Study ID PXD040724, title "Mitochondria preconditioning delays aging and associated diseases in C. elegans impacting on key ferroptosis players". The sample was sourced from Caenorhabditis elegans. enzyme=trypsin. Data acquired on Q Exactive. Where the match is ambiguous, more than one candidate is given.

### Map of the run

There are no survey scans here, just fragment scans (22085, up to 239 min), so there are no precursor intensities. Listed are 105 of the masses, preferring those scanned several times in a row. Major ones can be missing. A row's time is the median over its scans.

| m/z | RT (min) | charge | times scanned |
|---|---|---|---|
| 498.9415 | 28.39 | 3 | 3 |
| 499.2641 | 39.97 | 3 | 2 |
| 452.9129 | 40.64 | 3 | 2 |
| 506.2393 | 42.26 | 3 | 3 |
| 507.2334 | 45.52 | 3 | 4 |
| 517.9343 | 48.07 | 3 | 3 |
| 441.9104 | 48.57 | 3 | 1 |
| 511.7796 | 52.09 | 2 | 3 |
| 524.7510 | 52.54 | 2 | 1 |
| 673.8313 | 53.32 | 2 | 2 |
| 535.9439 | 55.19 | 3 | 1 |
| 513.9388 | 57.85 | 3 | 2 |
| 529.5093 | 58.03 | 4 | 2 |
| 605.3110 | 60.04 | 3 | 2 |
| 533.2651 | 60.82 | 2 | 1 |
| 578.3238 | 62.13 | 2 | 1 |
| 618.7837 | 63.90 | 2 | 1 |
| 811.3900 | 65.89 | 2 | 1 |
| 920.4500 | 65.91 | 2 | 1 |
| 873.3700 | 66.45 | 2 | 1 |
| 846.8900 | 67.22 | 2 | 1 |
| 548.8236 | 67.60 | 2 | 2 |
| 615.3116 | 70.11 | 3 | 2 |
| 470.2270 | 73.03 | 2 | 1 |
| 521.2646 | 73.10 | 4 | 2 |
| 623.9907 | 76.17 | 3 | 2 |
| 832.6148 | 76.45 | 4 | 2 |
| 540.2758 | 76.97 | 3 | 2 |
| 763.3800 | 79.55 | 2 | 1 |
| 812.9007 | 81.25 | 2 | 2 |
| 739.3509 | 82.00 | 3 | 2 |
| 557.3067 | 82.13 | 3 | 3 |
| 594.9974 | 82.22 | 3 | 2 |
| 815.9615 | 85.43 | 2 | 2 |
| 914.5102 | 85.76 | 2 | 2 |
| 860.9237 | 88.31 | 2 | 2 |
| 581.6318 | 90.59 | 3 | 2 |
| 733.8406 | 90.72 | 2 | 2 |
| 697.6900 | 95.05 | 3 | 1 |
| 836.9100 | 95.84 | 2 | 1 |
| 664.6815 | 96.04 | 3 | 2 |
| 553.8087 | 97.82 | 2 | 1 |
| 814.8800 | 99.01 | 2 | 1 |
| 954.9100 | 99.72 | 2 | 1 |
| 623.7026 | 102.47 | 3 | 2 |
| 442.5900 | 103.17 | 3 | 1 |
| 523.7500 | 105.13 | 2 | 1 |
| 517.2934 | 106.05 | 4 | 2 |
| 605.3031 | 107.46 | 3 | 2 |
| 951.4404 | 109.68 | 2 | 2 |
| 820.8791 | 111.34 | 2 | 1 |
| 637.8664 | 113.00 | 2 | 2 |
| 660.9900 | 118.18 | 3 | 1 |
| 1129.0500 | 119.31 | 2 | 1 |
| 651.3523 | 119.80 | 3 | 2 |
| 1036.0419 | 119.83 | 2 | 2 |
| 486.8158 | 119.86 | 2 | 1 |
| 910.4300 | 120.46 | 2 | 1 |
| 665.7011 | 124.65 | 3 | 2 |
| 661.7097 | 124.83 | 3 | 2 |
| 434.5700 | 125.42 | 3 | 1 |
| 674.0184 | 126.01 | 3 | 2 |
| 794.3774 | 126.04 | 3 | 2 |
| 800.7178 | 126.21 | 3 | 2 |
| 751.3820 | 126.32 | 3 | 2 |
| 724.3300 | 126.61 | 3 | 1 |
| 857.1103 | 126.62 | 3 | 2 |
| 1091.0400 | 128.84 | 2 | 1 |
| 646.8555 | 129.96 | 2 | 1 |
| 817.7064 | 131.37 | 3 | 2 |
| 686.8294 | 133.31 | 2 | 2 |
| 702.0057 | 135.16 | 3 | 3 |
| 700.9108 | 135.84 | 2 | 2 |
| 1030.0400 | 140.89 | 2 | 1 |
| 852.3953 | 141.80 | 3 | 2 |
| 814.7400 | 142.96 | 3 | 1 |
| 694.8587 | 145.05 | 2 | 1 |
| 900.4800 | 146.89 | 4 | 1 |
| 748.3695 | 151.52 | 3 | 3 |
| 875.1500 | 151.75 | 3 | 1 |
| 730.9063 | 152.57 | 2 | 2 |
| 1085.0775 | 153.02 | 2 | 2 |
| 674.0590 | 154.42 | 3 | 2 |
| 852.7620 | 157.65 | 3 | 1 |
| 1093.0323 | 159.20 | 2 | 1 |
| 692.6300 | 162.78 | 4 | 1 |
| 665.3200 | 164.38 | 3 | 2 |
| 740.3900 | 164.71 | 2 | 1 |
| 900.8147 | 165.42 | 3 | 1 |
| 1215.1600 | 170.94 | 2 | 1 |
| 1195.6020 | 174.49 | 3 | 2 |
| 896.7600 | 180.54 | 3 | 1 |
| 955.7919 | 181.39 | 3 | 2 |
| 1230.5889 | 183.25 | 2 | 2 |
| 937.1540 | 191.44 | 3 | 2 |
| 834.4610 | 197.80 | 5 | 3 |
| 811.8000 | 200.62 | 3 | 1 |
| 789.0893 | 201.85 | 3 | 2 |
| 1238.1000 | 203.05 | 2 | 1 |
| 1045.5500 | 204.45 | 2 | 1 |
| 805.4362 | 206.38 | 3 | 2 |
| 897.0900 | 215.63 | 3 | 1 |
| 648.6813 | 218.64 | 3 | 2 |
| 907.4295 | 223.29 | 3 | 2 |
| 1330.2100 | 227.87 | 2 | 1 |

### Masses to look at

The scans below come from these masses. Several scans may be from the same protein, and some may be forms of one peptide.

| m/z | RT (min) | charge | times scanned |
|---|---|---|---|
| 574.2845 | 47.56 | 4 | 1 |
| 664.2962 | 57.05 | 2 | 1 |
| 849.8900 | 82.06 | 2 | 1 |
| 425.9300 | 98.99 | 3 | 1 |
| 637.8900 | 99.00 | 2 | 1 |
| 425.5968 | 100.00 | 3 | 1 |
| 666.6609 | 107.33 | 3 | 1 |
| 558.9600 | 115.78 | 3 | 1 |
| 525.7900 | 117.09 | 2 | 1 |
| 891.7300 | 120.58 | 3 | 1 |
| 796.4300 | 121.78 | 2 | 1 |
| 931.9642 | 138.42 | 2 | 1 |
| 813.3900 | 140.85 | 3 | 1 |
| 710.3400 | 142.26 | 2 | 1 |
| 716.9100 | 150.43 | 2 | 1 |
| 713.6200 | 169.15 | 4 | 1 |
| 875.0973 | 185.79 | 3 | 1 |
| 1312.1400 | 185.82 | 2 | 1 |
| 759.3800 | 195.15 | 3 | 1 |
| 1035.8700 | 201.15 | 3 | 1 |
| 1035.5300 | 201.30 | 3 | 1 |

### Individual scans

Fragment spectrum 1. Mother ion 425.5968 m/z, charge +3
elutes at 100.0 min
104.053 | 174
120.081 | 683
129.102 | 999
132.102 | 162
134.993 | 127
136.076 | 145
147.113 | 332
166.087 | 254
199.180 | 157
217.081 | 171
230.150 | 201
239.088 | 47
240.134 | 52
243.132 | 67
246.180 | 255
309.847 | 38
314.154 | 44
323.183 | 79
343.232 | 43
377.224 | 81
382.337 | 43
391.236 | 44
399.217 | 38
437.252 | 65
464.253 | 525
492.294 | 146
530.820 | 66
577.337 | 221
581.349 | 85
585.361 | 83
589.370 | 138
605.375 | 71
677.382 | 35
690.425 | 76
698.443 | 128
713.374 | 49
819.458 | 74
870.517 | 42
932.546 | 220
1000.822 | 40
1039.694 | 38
Identified fragments: y1 +K = 147.113, y2 +V = 246.180, y3 +M = 377.224, y4 +S = 464.253, y5 +L = 577.337, y6 +L = 690.425, y7 +E = 819.458, y8 +L = 932.546, y9++ +K = 530.820, y10++ +T = 581.349, b3 +LTK = 343.232, b5 +LE = 585.361, b6 +L = 698.443, y1-H2O = 129.102, imm. M = 104.053
Top hit: LTKLELLSMVK (0.99)
Protein: Acidic leucine-rich nuclear phosphoprotein 32-related protein 2 (T19H12.2, O01615)

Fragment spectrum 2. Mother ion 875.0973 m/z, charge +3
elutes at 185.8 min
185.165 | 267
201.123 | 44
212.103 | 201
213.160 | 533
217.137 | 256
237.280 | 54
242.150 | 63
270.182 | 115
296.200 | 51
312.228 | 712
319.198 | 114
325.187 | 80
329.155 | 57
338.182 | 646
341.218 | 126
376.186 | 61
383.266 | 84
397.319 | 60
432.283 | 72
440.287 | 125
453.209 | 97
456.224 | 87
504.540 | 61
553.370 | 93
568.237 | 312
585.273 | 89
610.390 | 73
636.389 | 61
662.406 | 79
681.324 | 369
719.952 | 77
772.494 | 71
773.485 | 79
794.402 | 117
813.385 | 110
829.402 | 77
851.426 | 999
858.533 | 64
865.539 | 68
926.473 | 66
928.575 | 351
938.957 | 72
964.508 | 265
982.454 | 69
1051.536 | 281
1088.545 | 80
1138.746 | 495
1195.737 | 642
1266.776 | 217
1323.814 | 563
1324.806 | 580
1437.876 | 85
Identified fragments: y2 +YR = 338.182, y3 +D = 453.209, y4 +D = 568.237, y5 +L = 681.324, y6 +L = 794.402, y7 +G = 851.426, y8 +L = 964.508, y9 +S = 1051.536, b4 = 456.224, b7 +LME = 829.402, a2 = 217.137, LPN internal = 325.187, PNLME internal = 585.273
Top hit: MLPNLMELDLSNNSSLGLLDDYR (0.90)
Protein: Acidic leucine-rich nuclear phosphoprotein 32-related protein 2 (T19H12.2, O01615)

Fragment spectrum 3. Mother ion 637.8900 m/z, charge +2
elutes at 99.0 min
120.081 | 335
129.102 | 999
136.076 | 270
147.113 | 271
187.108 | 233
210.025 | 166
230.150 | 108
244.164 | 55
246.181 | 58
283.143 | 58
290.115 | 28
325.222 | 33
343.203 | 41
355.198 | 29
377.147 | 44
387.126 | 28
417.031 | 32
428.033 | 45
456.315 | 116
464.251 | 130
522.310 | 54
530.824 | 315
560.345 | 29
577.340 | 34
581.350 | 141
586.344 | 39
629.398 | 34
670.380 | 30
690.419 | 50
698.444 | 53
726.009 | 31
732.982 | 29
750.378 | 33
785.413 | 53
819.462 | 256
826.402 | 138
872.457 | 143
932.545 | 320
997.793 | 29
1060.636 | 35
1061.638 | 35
The same neutral mass as scan 1, at another charge. Recurring here: scan 1's y2, y4, y5, y6, y7, y8, y9++ and y10++.
Identified fragments: y1 +K = 147.113, y2 +V = 246.181, y4 +SM = 464.251, y5 +L = 577.340, y6 +L = 690.419, y7 +E = 819.462, y8 +L = 932.545, y9 +K = 1060.636, y9++ = 530.824, y10++ +T = 581.350, b4 = 456.315, b6 +EL = 698.444, y1-H2O = 129.102, y9-NH3++ = 522.310, b3-H2O = 325.222, y9 M+1 = 1061.638
Top hit: LTKLELLSMVK (0.99)
Protein: Acidic leucine-rich nuclear phosphoprotein 32-related protein 2 (T19H12.2, O01615)

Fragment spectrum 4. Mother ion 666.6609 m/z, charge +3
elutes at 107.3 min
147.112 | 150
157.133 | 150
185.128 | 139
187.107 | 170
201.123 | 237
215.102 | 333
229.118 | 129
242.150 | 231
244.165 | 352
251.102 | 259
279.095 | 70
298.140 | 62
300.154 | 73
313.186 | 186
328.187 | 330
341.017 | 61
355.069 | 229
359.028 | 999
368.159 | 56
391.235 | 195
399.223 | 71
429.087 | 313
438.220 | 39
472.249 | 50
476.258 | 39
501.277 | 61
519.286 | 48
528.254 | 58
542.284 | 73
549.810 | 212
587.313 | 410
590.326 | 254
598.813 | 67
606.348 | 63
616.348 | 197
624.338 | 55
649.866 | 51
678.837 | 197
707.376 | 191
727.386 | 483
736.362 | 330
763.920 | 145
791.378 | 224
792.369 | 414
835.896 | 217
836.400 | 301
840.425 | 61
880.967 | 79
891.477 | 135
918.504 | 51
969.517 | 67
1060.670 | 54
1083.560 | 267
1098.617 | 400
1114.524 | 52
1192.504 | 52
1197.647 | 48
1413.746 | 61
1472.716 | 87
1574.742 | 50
Identified fragments: y1 +K = 147.112, y2 +P = 244.165, y3 +F = 391.235, y4 +Q = 519.286, y5 +A = 590.326, y6 +H = 727.386, y9 +DQL = 1083.560, y9++ = 542.284, y10++ +I = 598.813, y11++ +C[Carbamidomethyl] = 678.837, y12++ +D = 736.362, y14++ +AQ = 835.896, b2 +VD = 215.102, b3 +L = 328.187, b4 +A = 399.223, y8-NH3++ = 476.258, y13-H2O++ = 791.378, a2 = 187.107, DLA internal = 300.154, LAQ internal = 313.186, y14++ M+1 = 836.400
Top hit: VDLAQDC[Carbamidomethyl]IDQLHAQFPK (0.99)
Protein: ER membrane protein complex subunit 2 (emc-2, O76630)

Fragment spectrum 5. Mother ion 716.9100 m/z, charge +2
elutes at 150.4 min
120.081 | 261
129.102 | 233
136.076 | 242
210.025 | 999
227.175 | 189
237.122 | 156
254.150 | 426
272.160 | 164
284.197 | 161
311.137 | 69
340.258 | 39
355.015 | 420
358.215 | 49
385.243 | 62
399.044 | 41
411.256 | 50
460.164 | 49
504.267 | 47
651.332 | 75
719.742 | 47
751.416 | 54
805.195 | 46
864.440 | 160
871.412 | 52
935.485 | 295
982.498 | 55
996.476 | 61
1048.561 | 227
Identified fragments: y4 = 504.267, y5 +F = 651.332, y7 +NV = 864.440, y8 +A = 935.485, y9 +L = 1048.561, b3 +ASL = 272.160, b4 +L = 385.243, y1-H2O = 129.102, b3-H2O = 254.150, LLL internal = 340.258, imm. F = 120.081
Top hit: ASLLLANVFLDEK (0.99)
Protein: Eukaryotic translation initiation factor 5 (C37C3.2, Q22918)

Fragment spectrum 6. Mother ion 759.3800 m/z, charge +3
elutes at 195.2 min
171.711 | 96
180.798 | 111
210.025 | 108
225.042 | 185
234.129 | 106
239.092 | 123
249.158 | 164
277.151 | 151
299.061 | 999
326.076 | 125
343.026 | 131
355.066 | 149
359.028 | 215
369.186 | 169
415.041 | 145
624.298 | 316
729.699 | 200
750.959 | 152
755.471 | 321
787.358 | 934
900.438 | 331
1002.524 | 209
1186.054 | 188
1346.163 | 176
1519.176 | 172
Identified fragments: y5 = 624.298, y6 +Y = 787.358, y7 +L = 900.438, b2 +YL = 277.151, b10 = 1002.524, a2 = 249.158
Top hit: YLAIGQLDGAIEMLYSENFK as its M+1 isotope (0.90)
Protein: WD_REPEATS_REGION domain-containing protein (CELE_F02E9.10, A5Z2V7)

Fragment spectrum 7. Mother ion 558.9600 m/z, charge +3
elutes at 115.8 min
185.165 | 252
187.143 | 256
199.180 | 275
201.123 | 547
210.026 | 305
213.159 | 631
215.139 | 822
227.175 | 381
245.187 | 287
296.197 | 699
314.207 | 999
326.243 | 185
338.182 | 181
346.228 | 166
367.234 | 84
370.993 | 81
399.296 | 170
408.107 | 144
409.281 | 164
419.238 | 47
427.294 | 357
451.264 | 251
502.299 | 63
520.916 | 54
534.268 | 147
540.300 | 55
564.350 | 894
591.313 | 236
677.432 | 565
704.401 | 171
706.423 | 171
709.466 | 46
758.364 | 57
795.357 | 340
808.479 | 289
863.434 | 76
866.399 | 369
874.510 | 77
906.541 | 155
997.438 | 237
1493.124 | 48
Identified fragments: y2 +YR = 338.182, y4 +LI = 564.350, y5 +I = 677.432, y6 +M = 808.479, b4 = 451.264, b8 = 795.357, b9 +A = 866.399, b10 +M = 997.438, b3-H2O = 346.228, LLS-H2O internal = 296.197, LLS internal = 314.207
Top hit: HLLSGGDDAMILIYR as its M+1 isotope (0.90)
Protein: WD_REPEATS_REGION domain-containing protein (CELE_F02E9.10, A5Z2V7)

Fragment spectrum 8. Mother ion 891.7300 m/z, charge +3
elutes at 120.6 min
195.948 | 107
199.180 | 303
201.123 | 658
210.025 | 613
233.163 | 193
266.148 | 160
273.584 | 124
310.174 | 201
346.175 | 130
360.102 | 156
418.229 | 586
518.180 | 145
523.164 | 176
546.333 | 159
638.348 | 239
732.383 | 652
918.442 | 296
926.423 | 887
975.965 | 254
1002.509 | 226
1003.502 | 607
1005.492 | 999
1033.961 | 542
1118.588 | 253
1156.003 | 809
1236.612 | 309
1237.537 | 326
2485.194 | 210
Identified fragments: y4 = 418.229, y5 +K = 546.333, y7 +GE = 732.383, y9 +SW = 1005.492, y10 +I = 1118.588, y16++ = 926.423, y17++ +V = 975.965, b2 +SL = 201.123, b3-H2O = 346.175, DED internal = 360.102, YDED internal = 523.164
Top hit: SLYDEDVC[Carbamidomethyl]EEDSLISWGEKPSSK (0.90)
Protein: Eukaryotic translation initiation factor 5 (C37C3.2, Q22918)

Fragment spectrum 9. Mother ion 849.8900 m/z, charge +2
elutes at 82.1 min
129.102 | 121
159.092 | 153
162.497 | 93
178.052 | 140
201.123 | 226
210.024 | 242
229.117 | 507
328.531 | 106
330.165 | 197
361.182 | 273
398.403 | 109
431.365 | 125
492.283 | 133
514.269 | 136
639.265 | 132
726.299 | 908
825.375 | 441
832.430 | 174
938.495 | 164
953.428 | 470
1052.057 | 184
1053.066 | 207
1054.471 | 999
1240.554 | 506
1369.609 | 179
Identified fragments: y3 +EGR = 361.182, y5 +YD = 639.265, y6 +S = 726.299, y7 +V = 825.375, y8 +Q = 953.428, y9 +T = 1054.471, y10 +W = 1240.554, y11 +E = 1369.609, b2 +VE = 229.117, b3 +T = 330.165, a2 = 201.123, imm. W = 159.092
Top hit: VETEWTQVSYDEGR (0.90)
Protein: ER membrane protein complex subunit 2 (emc-2, O76630)

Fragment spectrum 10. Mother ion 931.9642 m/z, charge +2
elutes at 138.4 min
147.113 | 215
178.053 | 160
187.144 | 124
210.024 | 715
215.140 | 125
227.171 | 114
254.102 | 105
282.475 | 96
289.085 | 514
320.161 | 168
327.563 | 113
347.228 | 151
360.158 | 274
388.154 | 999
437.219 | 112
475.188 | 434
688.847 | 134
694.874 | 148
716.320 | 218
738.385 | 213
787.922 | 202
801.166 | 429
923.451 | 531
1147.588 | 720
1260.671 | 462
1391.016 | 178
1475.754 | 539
Identified fragments: y1 +K = 147.113, y3 +SL = 347.228, y10 = 1147.588, y11 +L = 1260.671, y12++ +Q = 694.874, y13 +S = 1475.754, y13++ = 738.385, y14++ +V = 787.922, b2 +[Acetyl]-MD = 289.085, b3 +V = 388.154, b4 +S = 475.188, b6 +QL = 716.320, a3 = 360.158, prec-NH3++ = 923.451, LT-CO internal = 187.144, LT internal = 215.140
Top hit: [Acetyl]-MDVSQLTDAELRDSLK (0.90)
Protein: Emerin homolog 1 (emr-1, O01971)

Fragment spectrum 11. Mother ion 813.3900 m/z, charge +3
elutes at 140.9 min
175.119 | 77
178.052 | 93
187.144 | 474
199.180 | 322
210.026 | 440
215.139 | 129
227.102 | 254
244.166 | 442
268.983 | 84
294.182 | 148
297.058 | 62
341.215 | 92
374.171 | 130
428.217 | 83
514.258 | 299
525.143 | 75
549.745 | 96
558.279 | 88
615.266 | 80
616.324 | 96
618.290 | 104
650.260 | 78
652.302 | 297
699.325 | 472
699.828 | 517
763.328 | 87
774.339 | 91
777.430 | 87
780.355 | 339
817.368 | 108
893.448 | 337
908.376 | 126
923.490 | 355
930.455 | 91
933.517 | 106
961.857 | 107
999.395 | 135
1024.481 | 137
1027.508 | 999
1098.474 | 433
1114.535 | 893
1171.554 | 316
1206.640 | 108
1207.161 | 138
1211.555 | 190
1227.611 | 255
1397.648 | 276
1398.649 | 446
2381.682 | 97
Identified fragments: y1 +R = 175.119, y6 = 817.368, y7 +L = 930.455, y8 +P = 1027.508, y8++ = 514.258, y9 +S = 1114.535, y10 +I = 1227.611, b8 = 999.395, b9 +V = 1098.474, b9++ = 549.745, b10 +L = 1211.555
Top hit: AVHC[Carbamidomethyl]LEEC[Carbamidomethyl]VLISPLNSMYFR (0.90)
Protein: ER membrane protein complex subunit 2 (emc-2, O76630)
Likely interfering peptide: IIPEFMIQGGDFTR/2 at m/z 812.41, with y6 = 652.302, y8 = 893.448, y10 = 1171.554, y12 = 1397.648

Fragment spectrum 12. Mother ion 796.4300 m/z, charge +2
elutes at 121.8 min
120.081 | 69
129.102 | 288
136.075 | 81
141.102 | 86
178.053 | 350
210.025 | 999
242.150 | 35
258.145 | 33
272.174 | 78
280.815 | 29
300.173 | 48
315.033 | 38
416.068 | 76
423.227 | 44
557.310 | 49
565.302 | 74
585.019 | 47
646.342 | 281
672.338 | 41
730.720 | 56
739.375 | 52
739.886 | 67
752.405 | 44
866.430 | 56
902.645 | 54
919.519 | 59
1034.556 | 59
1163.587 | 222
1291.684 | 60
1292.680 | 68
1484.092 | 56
Identified fragments: y3 +FEK = 423.227, y5 +AA = 565.302, y8 +QLL = 919.519, y9 +D = 1034.556, y10 +E = 1163.587, y11 +K = 1291.684, y11++ = 646.342, y12++ +W = 739.375, b2 +IW = 300.173, b4 +KE = 557.310, b5 +D = 672.338, y1-H2O = 129.102, y2-H2O = 258.145, a2 = 272.174, imm. F = 120.081, y11 M+1 = 1292.680
Top hit: IWKEDQLLAAFEK as its M+1 isotope (0.90)

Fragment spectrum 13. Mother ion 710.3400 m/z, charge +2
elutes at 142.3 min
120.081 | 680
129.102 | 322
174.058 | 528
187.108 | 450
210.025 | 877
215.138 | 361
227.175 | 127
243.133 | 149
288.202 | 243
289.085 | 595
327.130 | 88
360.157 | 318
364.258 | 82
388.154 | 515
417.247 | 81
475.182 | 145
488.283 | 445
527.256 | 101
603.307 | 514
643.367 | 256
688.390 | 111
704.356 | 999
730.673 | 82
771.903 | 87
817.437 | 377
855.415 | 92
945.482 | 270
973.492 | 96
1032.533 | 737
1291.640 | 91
Relative to scan 10, the neutral mass is about 443.25 Da lighter. Recurring here: that scan's b2, b3 and b4. Shifted by that mass: scan 10's y10 to 704.356 (y6 here), y11 to 817.437 (y7 here).
Identified fragments: y2 +LR = 288.202, y3 +E = 417.247, y4 +A = 488.283, y5 +D = 603.307, y6 +T = 704.356, y7 +L = 817.437, y9 +SQ = 1032.533, b1 +[Acetyl]-M = 174.058, b2 +D = 289.085, b3 +V = 388.154, b4 +S = 475.182, a3 = 360.157, VS internal = 187.108, LT internal = 215.138, EL internal = 243.133
Top hit: [Acetyl]-MDVSQLTDAELR (0.99)
Protein: Emerin homolog 1 (emr-1, O01971)

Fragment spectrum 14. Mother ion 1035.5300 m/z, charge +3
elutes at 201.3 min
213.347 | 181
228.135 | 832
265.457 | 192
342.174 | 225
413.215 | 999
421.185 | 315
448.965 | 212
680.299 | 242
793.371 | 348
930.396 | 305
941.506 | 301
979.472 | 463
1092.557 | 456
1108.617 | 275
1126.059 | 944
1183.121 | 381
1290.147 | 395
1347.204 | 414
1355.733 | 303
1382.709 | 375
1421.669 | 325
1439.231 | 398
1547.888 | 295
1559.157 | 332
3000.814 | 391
Identified fragments: y3 +C[Carbamidomethyl]NK = 421.185, y5 +C[Carbamidomethyl]V = 680.299, y6 +I = 793.371, y8 +SV = 979.472, y9 +L = 1092.557, y19++ = 1126.059, y22++ +NTI = 1290.147, y25++ +NAI = 1439.231, b2 +NL = 228.135, b3 +N = 342.174, b4 +A = 413.215
Top hit: NLNAINTIGWYDAPLKDILSVIC[Carbamidomethyl]VC[Carbamidomethyl]NK (0.90)
Protein: Cation-transporting P-type ATPase N-terminal domain-containing protein (catp-3, O16331)

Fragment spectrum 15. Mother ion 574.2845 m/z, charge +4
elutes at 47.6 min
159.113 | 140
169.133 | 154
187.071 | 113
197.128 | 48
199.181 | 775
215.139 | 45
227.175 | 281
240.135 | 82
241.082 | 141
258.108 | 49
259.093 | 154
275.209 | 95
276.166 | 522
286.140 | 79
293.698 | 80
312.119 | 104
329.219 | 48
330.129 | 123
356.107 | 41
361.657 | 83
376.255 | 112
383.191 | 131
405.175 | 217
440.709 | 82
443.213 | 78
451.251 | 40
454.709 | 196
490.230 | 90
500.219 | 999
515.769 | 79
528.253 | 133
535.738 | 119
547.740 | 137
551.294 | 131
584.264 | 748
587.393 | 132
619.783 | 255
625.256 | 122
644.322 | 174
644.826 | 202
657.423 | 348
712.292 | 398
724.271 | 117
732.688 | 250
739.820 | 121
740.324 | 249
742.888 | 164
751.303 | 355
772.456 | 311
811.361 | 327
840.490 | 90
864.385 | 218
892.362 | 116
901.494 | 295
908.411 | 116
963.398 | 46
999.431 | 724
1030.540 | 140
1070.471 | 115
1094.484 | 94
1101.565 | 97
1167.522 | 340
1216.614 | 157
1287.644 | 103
Identified fragments: y2 +KK = 275.209, y3 +T = 376.255, y5++ +PL = 293.698, y6 +A = 657.423, y6++ = 329.219, y7 +D = 772.456, y8 +E = 901.494, y8++ = 451.251, y9 +E = 1030.540, y9++ = 515.769, y10 +A = 1101.565, y10++ = 551.294, y11 +D = 1216.614, y12 +A = 1287.644, y12++ = 644.322, b7 = 740.324, b8 +A = 811.361, b9 +P = 908.411, b9++ = 454.709, b7-H2O++ = 361.657, a2 = 159.113, ADA internal = 258.108, VAD internal = 286.140, EEA-H2O internal = 312.119, EEA internal = 330.129, PVAD internal = 383.191, y12++ M+1 = 644.826
Top hit: VSSAHEEAPVADAEEDAPLTKK (0.99)
Protein: Uncharacterized protein T28D9.1 (T28D9.1, Q10020)

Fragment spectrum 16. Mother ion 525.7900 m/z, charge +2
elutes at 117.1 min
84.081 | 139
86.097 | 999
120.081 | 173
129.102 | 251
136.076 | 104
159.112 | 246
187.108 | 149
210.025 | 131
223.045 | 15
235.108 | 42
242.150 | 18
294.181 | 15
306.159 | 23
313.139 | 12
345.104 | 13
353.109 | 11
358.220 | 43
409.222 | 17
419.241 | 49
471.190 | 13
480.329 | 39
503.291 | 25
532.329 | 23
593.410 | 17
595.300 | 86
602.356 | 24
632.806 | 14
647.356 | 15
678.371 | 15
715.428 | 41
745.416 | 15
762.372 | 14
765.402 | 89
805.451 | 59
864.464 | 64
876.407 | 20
Identified fragments: y3 +SFR = 409.222, y4 +W = 595.300, y6 +GI = 765.402, y7 +V = 864.464, b2 +SV = 187.108, a2 = 159.112, SF internal = 235.108, imm. L/I = 86.097, imm. F = 120.081
Top hit: SVVGIWSFR (0.99)
Protein: WD_REPEATS_REGION domain-containing protein (CELE_F02E9.10, A5Z2V7)

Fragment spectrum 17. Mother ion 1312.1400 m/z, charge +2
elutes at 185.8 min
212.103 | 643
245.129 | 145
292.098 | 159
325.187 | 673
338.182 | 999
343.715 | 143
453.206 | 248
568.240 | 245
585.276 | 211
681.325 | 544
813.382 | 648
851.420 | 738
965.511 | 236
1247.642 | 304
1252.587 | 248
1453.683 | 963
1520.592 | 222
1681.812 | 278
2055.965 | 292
The same neutral mass as scan 2, at another charge and at about the same time. Shared peaks include scan 2's y2, y3, y4, y5 and y7.
Identified fragments: y2 +YR = 338.182, y3 +D = 453.206, y4 +D = 568.240, y5 +L = 681.325, y7 +GL = 851.420, y13 = 1453.683, y15 +DL = 1681.812, b2 +ML = 245.129, PN internal = 212.103, LPN internal = 325.187
Top hit: MLPNLMELDLSNNSSLGLLDDYR (0.90)
Protein: Acidic leucine-rich nuclear phosphoprotein 32-related protein 2 (T19H12.2, O01615)

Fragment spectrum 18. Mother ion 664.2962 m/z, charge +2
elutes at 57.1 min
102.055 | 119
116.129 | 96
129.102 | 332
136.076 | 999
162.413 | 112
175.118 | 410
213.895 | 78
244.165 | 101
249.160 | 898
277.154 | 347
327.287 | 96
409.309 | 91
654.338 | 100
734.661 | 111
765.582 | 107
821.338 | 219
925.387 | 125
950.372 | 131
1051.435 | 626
Identified fragments: y1 +R = 175.118, y7 = 821.338, y8 +E = 950.372, y9 +T = 1051.435, b2 +YL = 277.154, a2 = 249.160, imm. E = 102.055, imm. Y = 136.076
Top hit: YLTEEEMAADR (0.90)
Protein: Emerin homolog 1 (emr-1, O01971)

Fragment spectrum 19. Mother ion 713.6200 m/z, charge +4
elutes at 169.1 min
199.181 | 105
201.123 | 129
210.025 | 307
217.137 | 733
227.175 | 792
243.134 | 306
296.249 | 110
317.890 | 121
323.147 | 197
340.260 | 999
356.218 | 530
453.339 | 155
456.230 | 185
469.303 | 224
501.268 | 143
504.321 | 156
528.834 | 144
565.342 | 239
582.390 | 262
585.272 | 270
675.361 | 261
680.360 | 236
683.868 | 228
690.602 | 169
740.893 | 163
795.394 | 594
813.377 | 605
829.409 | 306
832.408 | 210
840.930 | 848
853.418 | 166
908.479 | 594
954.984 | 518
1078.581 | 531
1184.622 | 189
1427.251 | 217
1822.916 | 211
Identified fragments: y4 = 565.342, y5 +D = 680.360, y6 +D = 795.394, y7 +L = 908.479, y9 +GL = 1078.581, y15++ = 840.930, y17++ +DL = 954.984, b4 = 456.230, y15-NH3++ = 832.408, a2 = 217.137, LL-CO internal = 199.181, LS internal = 201.123, LL internal = 227.175, EL internal = 243.134
Top hit: MLPNLMELDLSNNSSLGLLDDYRVK as its M+1 isotope (0.85)
Protein: Acidic leucine-rich nuclear phosphoprotein 32-related protein 2 (T19H12.2, O01615)

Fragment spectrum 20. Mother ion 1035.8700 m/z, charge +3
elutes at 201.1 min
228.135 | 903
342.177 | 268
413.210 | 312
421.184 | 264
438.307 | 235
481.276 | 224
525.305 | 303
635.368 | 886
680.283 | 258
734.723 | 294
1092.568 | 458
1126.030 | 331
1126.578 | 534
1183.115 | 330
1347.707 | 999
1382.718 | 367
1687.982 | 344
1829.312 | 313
Identified fragments: y3 +C[Carbamidomethyl]NK = 421.184, y5 +C[Carbamidomethyl]V = 680.283, y9 = 1092.568, b2 +NL = 228.135, b3 +N = 342.177, b4 +A = 413.210
Top hit: NLNAINTIGWYDAPLKDILSVIC[Carbamidomethyl]VC[Carbamidomethyl]NK as its M+1 isotope (0.45); NLNAIN[Deamidated]TIGWYDAPLKDILSVIC[Carbamidomethyl]VC[Carbamidomethyl]NK (0.15)
Protein: Cation-transporting P-type ATPase N-terminal domain-containing protein (catp-3, O16331), if the peptide is right

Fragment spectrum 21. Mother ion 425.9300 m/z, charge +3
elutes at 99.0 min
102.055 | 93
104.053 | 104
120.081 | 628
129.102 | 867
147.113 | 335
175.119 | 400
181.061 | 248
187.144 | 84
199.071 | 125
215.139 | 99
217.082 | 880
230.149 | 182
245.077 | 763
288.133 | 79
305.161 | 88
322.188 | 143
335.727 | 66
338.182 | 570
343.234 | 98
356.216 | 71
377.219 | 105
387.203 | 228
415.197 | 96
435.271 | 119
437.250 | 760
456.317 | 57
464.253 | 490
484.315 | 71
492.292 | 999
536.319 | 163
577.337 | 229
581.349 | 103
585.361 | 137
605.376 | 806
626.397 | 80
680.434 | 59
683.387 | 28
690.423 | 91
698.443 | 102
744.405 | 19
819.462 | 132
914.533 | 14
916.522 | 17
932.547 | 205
Identified fragments: y1 +K = 147.113, y3 +MV = 377.219, y4 +S = 464.253, y5 +L = 577.337, y6 +L = 690.423, y7 +E = 819.462, y8 +L = 932.547, y10++ +TK = 581.349, b2 +LT = 215.139, b3 +K = 343.234, b4 +L = 456.317, b5 +E = 585.361, b6 +L = 698.443, y1-H2O = 129.102, y8-H2O = 914.533, b6-H2O = 680.434, a2 = 187.144, LEL internal = 356.216, KLEL internal = 484.315, imm. E = 102.055, imm. M = 104.053
Top hit: LTKLELLSMVK as its M+1 isotope (0.99)
Protein: Acidic leucine-rich nuclear phosphoprotein 32-related protein 2 (T19H12.2, O01615)

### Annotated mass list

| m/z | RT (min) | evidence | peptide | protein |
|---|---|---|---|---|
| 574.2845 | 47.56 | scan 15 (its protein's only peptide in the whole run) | VSSAHEEAPVADAEEDAPLTKK | T28D9.1 (rests on one peptide) |
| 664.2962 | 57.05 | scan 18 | YLTEEEMAADR | emr-1 |
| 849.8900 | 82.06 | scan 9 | VETEWTQVSYDEGR | emc-2 |
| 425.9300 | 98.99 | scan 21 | LTKLELLSMVK as its M+1 isotope | T19H12.2 |
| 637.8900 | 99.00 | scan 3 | LTKLELLSMVK | T19H12.2 |
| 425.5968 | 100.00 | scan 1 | LTKLELLSMVK | T19H12.2 |
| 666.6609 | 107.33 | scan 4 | VDLAQDC[Carbamidomethyl]IDQLHAQFPK | emc-2 |
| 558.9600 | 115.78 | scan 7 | HLLSGGDDAMILIYR as its M+1 isotope | WD_REPEATS_REGION domain-containing protein (A5Z2V7) |
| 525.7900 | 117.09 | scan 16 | SVVGIWSFR | WD_REPEATS_REGION domain-containing protein (A5Z2V7) |
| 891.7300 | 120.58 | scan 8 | SLYDEDVC[Carbamidomethyl]EEDSLISWGEKPSSK | C37C3.2 |
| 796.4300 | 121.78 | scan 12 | IWKEDQLLAAFEK as its M+1 isotope | - |
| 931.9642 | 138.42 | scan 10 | [Acetyl]-MDVSQLTDAELRDSLK | emr-1 |
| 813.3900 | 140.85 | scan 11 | AVHC[Carbamidomethyl]LEEC[Carbamidomethyl]VLISPLNSMYFR | emc-2 |
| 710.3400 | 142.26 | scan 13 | [Acetyl]-MDVSQLTDAELR | emr-1 |
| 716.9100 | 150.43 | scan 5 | ASLLLANVFLDEK | C37C3.2 |
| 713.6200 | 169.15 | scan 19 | MLPNLMELDLSNNSSLGLLDDYRVK as its M+1 isotope | T19H12.2 |
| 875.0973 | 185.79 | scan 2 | MLPNLMELDLSNNSSLGLLDDYR | T19H12.2 |
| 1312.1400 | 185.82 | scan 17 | MLPNLMELDLSNNSSLGLLDDYR | T19H12.2 |
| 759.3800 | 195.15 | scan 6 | YLAIGQLDGAIEMLYSENFK as its M+1 isotope | WD_REPEATS_REGION domain-containing protein (A5Z2V7) |
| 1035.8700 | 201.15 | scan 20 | NLNAINTIGWYDAPLKDILSVIC[Carbamidomethyl]VC[Carbamidomethyl]NK as its M+1 isotope (only a guess) | catp-3, if the peptide is right |
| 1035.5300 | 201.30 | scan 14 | NLNAINTIGWYDAPLKDILSVIC[Carbamidomethyl]VC[Carbamidomethyl]NK | catp-3 |

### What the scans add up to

- Scans 1, 2, 3, 17, 19 and 21: 3 peptides of Acidic leucine-rich nuclear phosphoprotein 32-related protein 2 (T19H12.2, O01615). These scans cover residues 37-47 and 108-132 of its 225 residues.
- Scans 4, 9 and 11: 3 peptides of ER membrane protein complex subunit 2 (emc-2, O76630). These scans cover residues 2-15, 68-84 and 173-192 of its 294 residues.
- Scans 5 and 8: 2 peptides of Eukaryotic translation initiation factor 5 (C37C3.2, Q22918). These scans cover residues 261-273 and 326-348 of its 436 residues.
- Scans 6, 7 and 16: 3 peptides of WD_REPEATS_REGION domain-containing protein (CELE_F02E9.10, A5Z2V7). These scans cover residues 26-34, 173-192 and 311-325 of its 455 residues.
- Scans 10, 13 and 18: 3 peptides of Emerin homolog 1 (emr-1, O01971). These scans cover residues 1-16 and 103-113 of its 166 residues.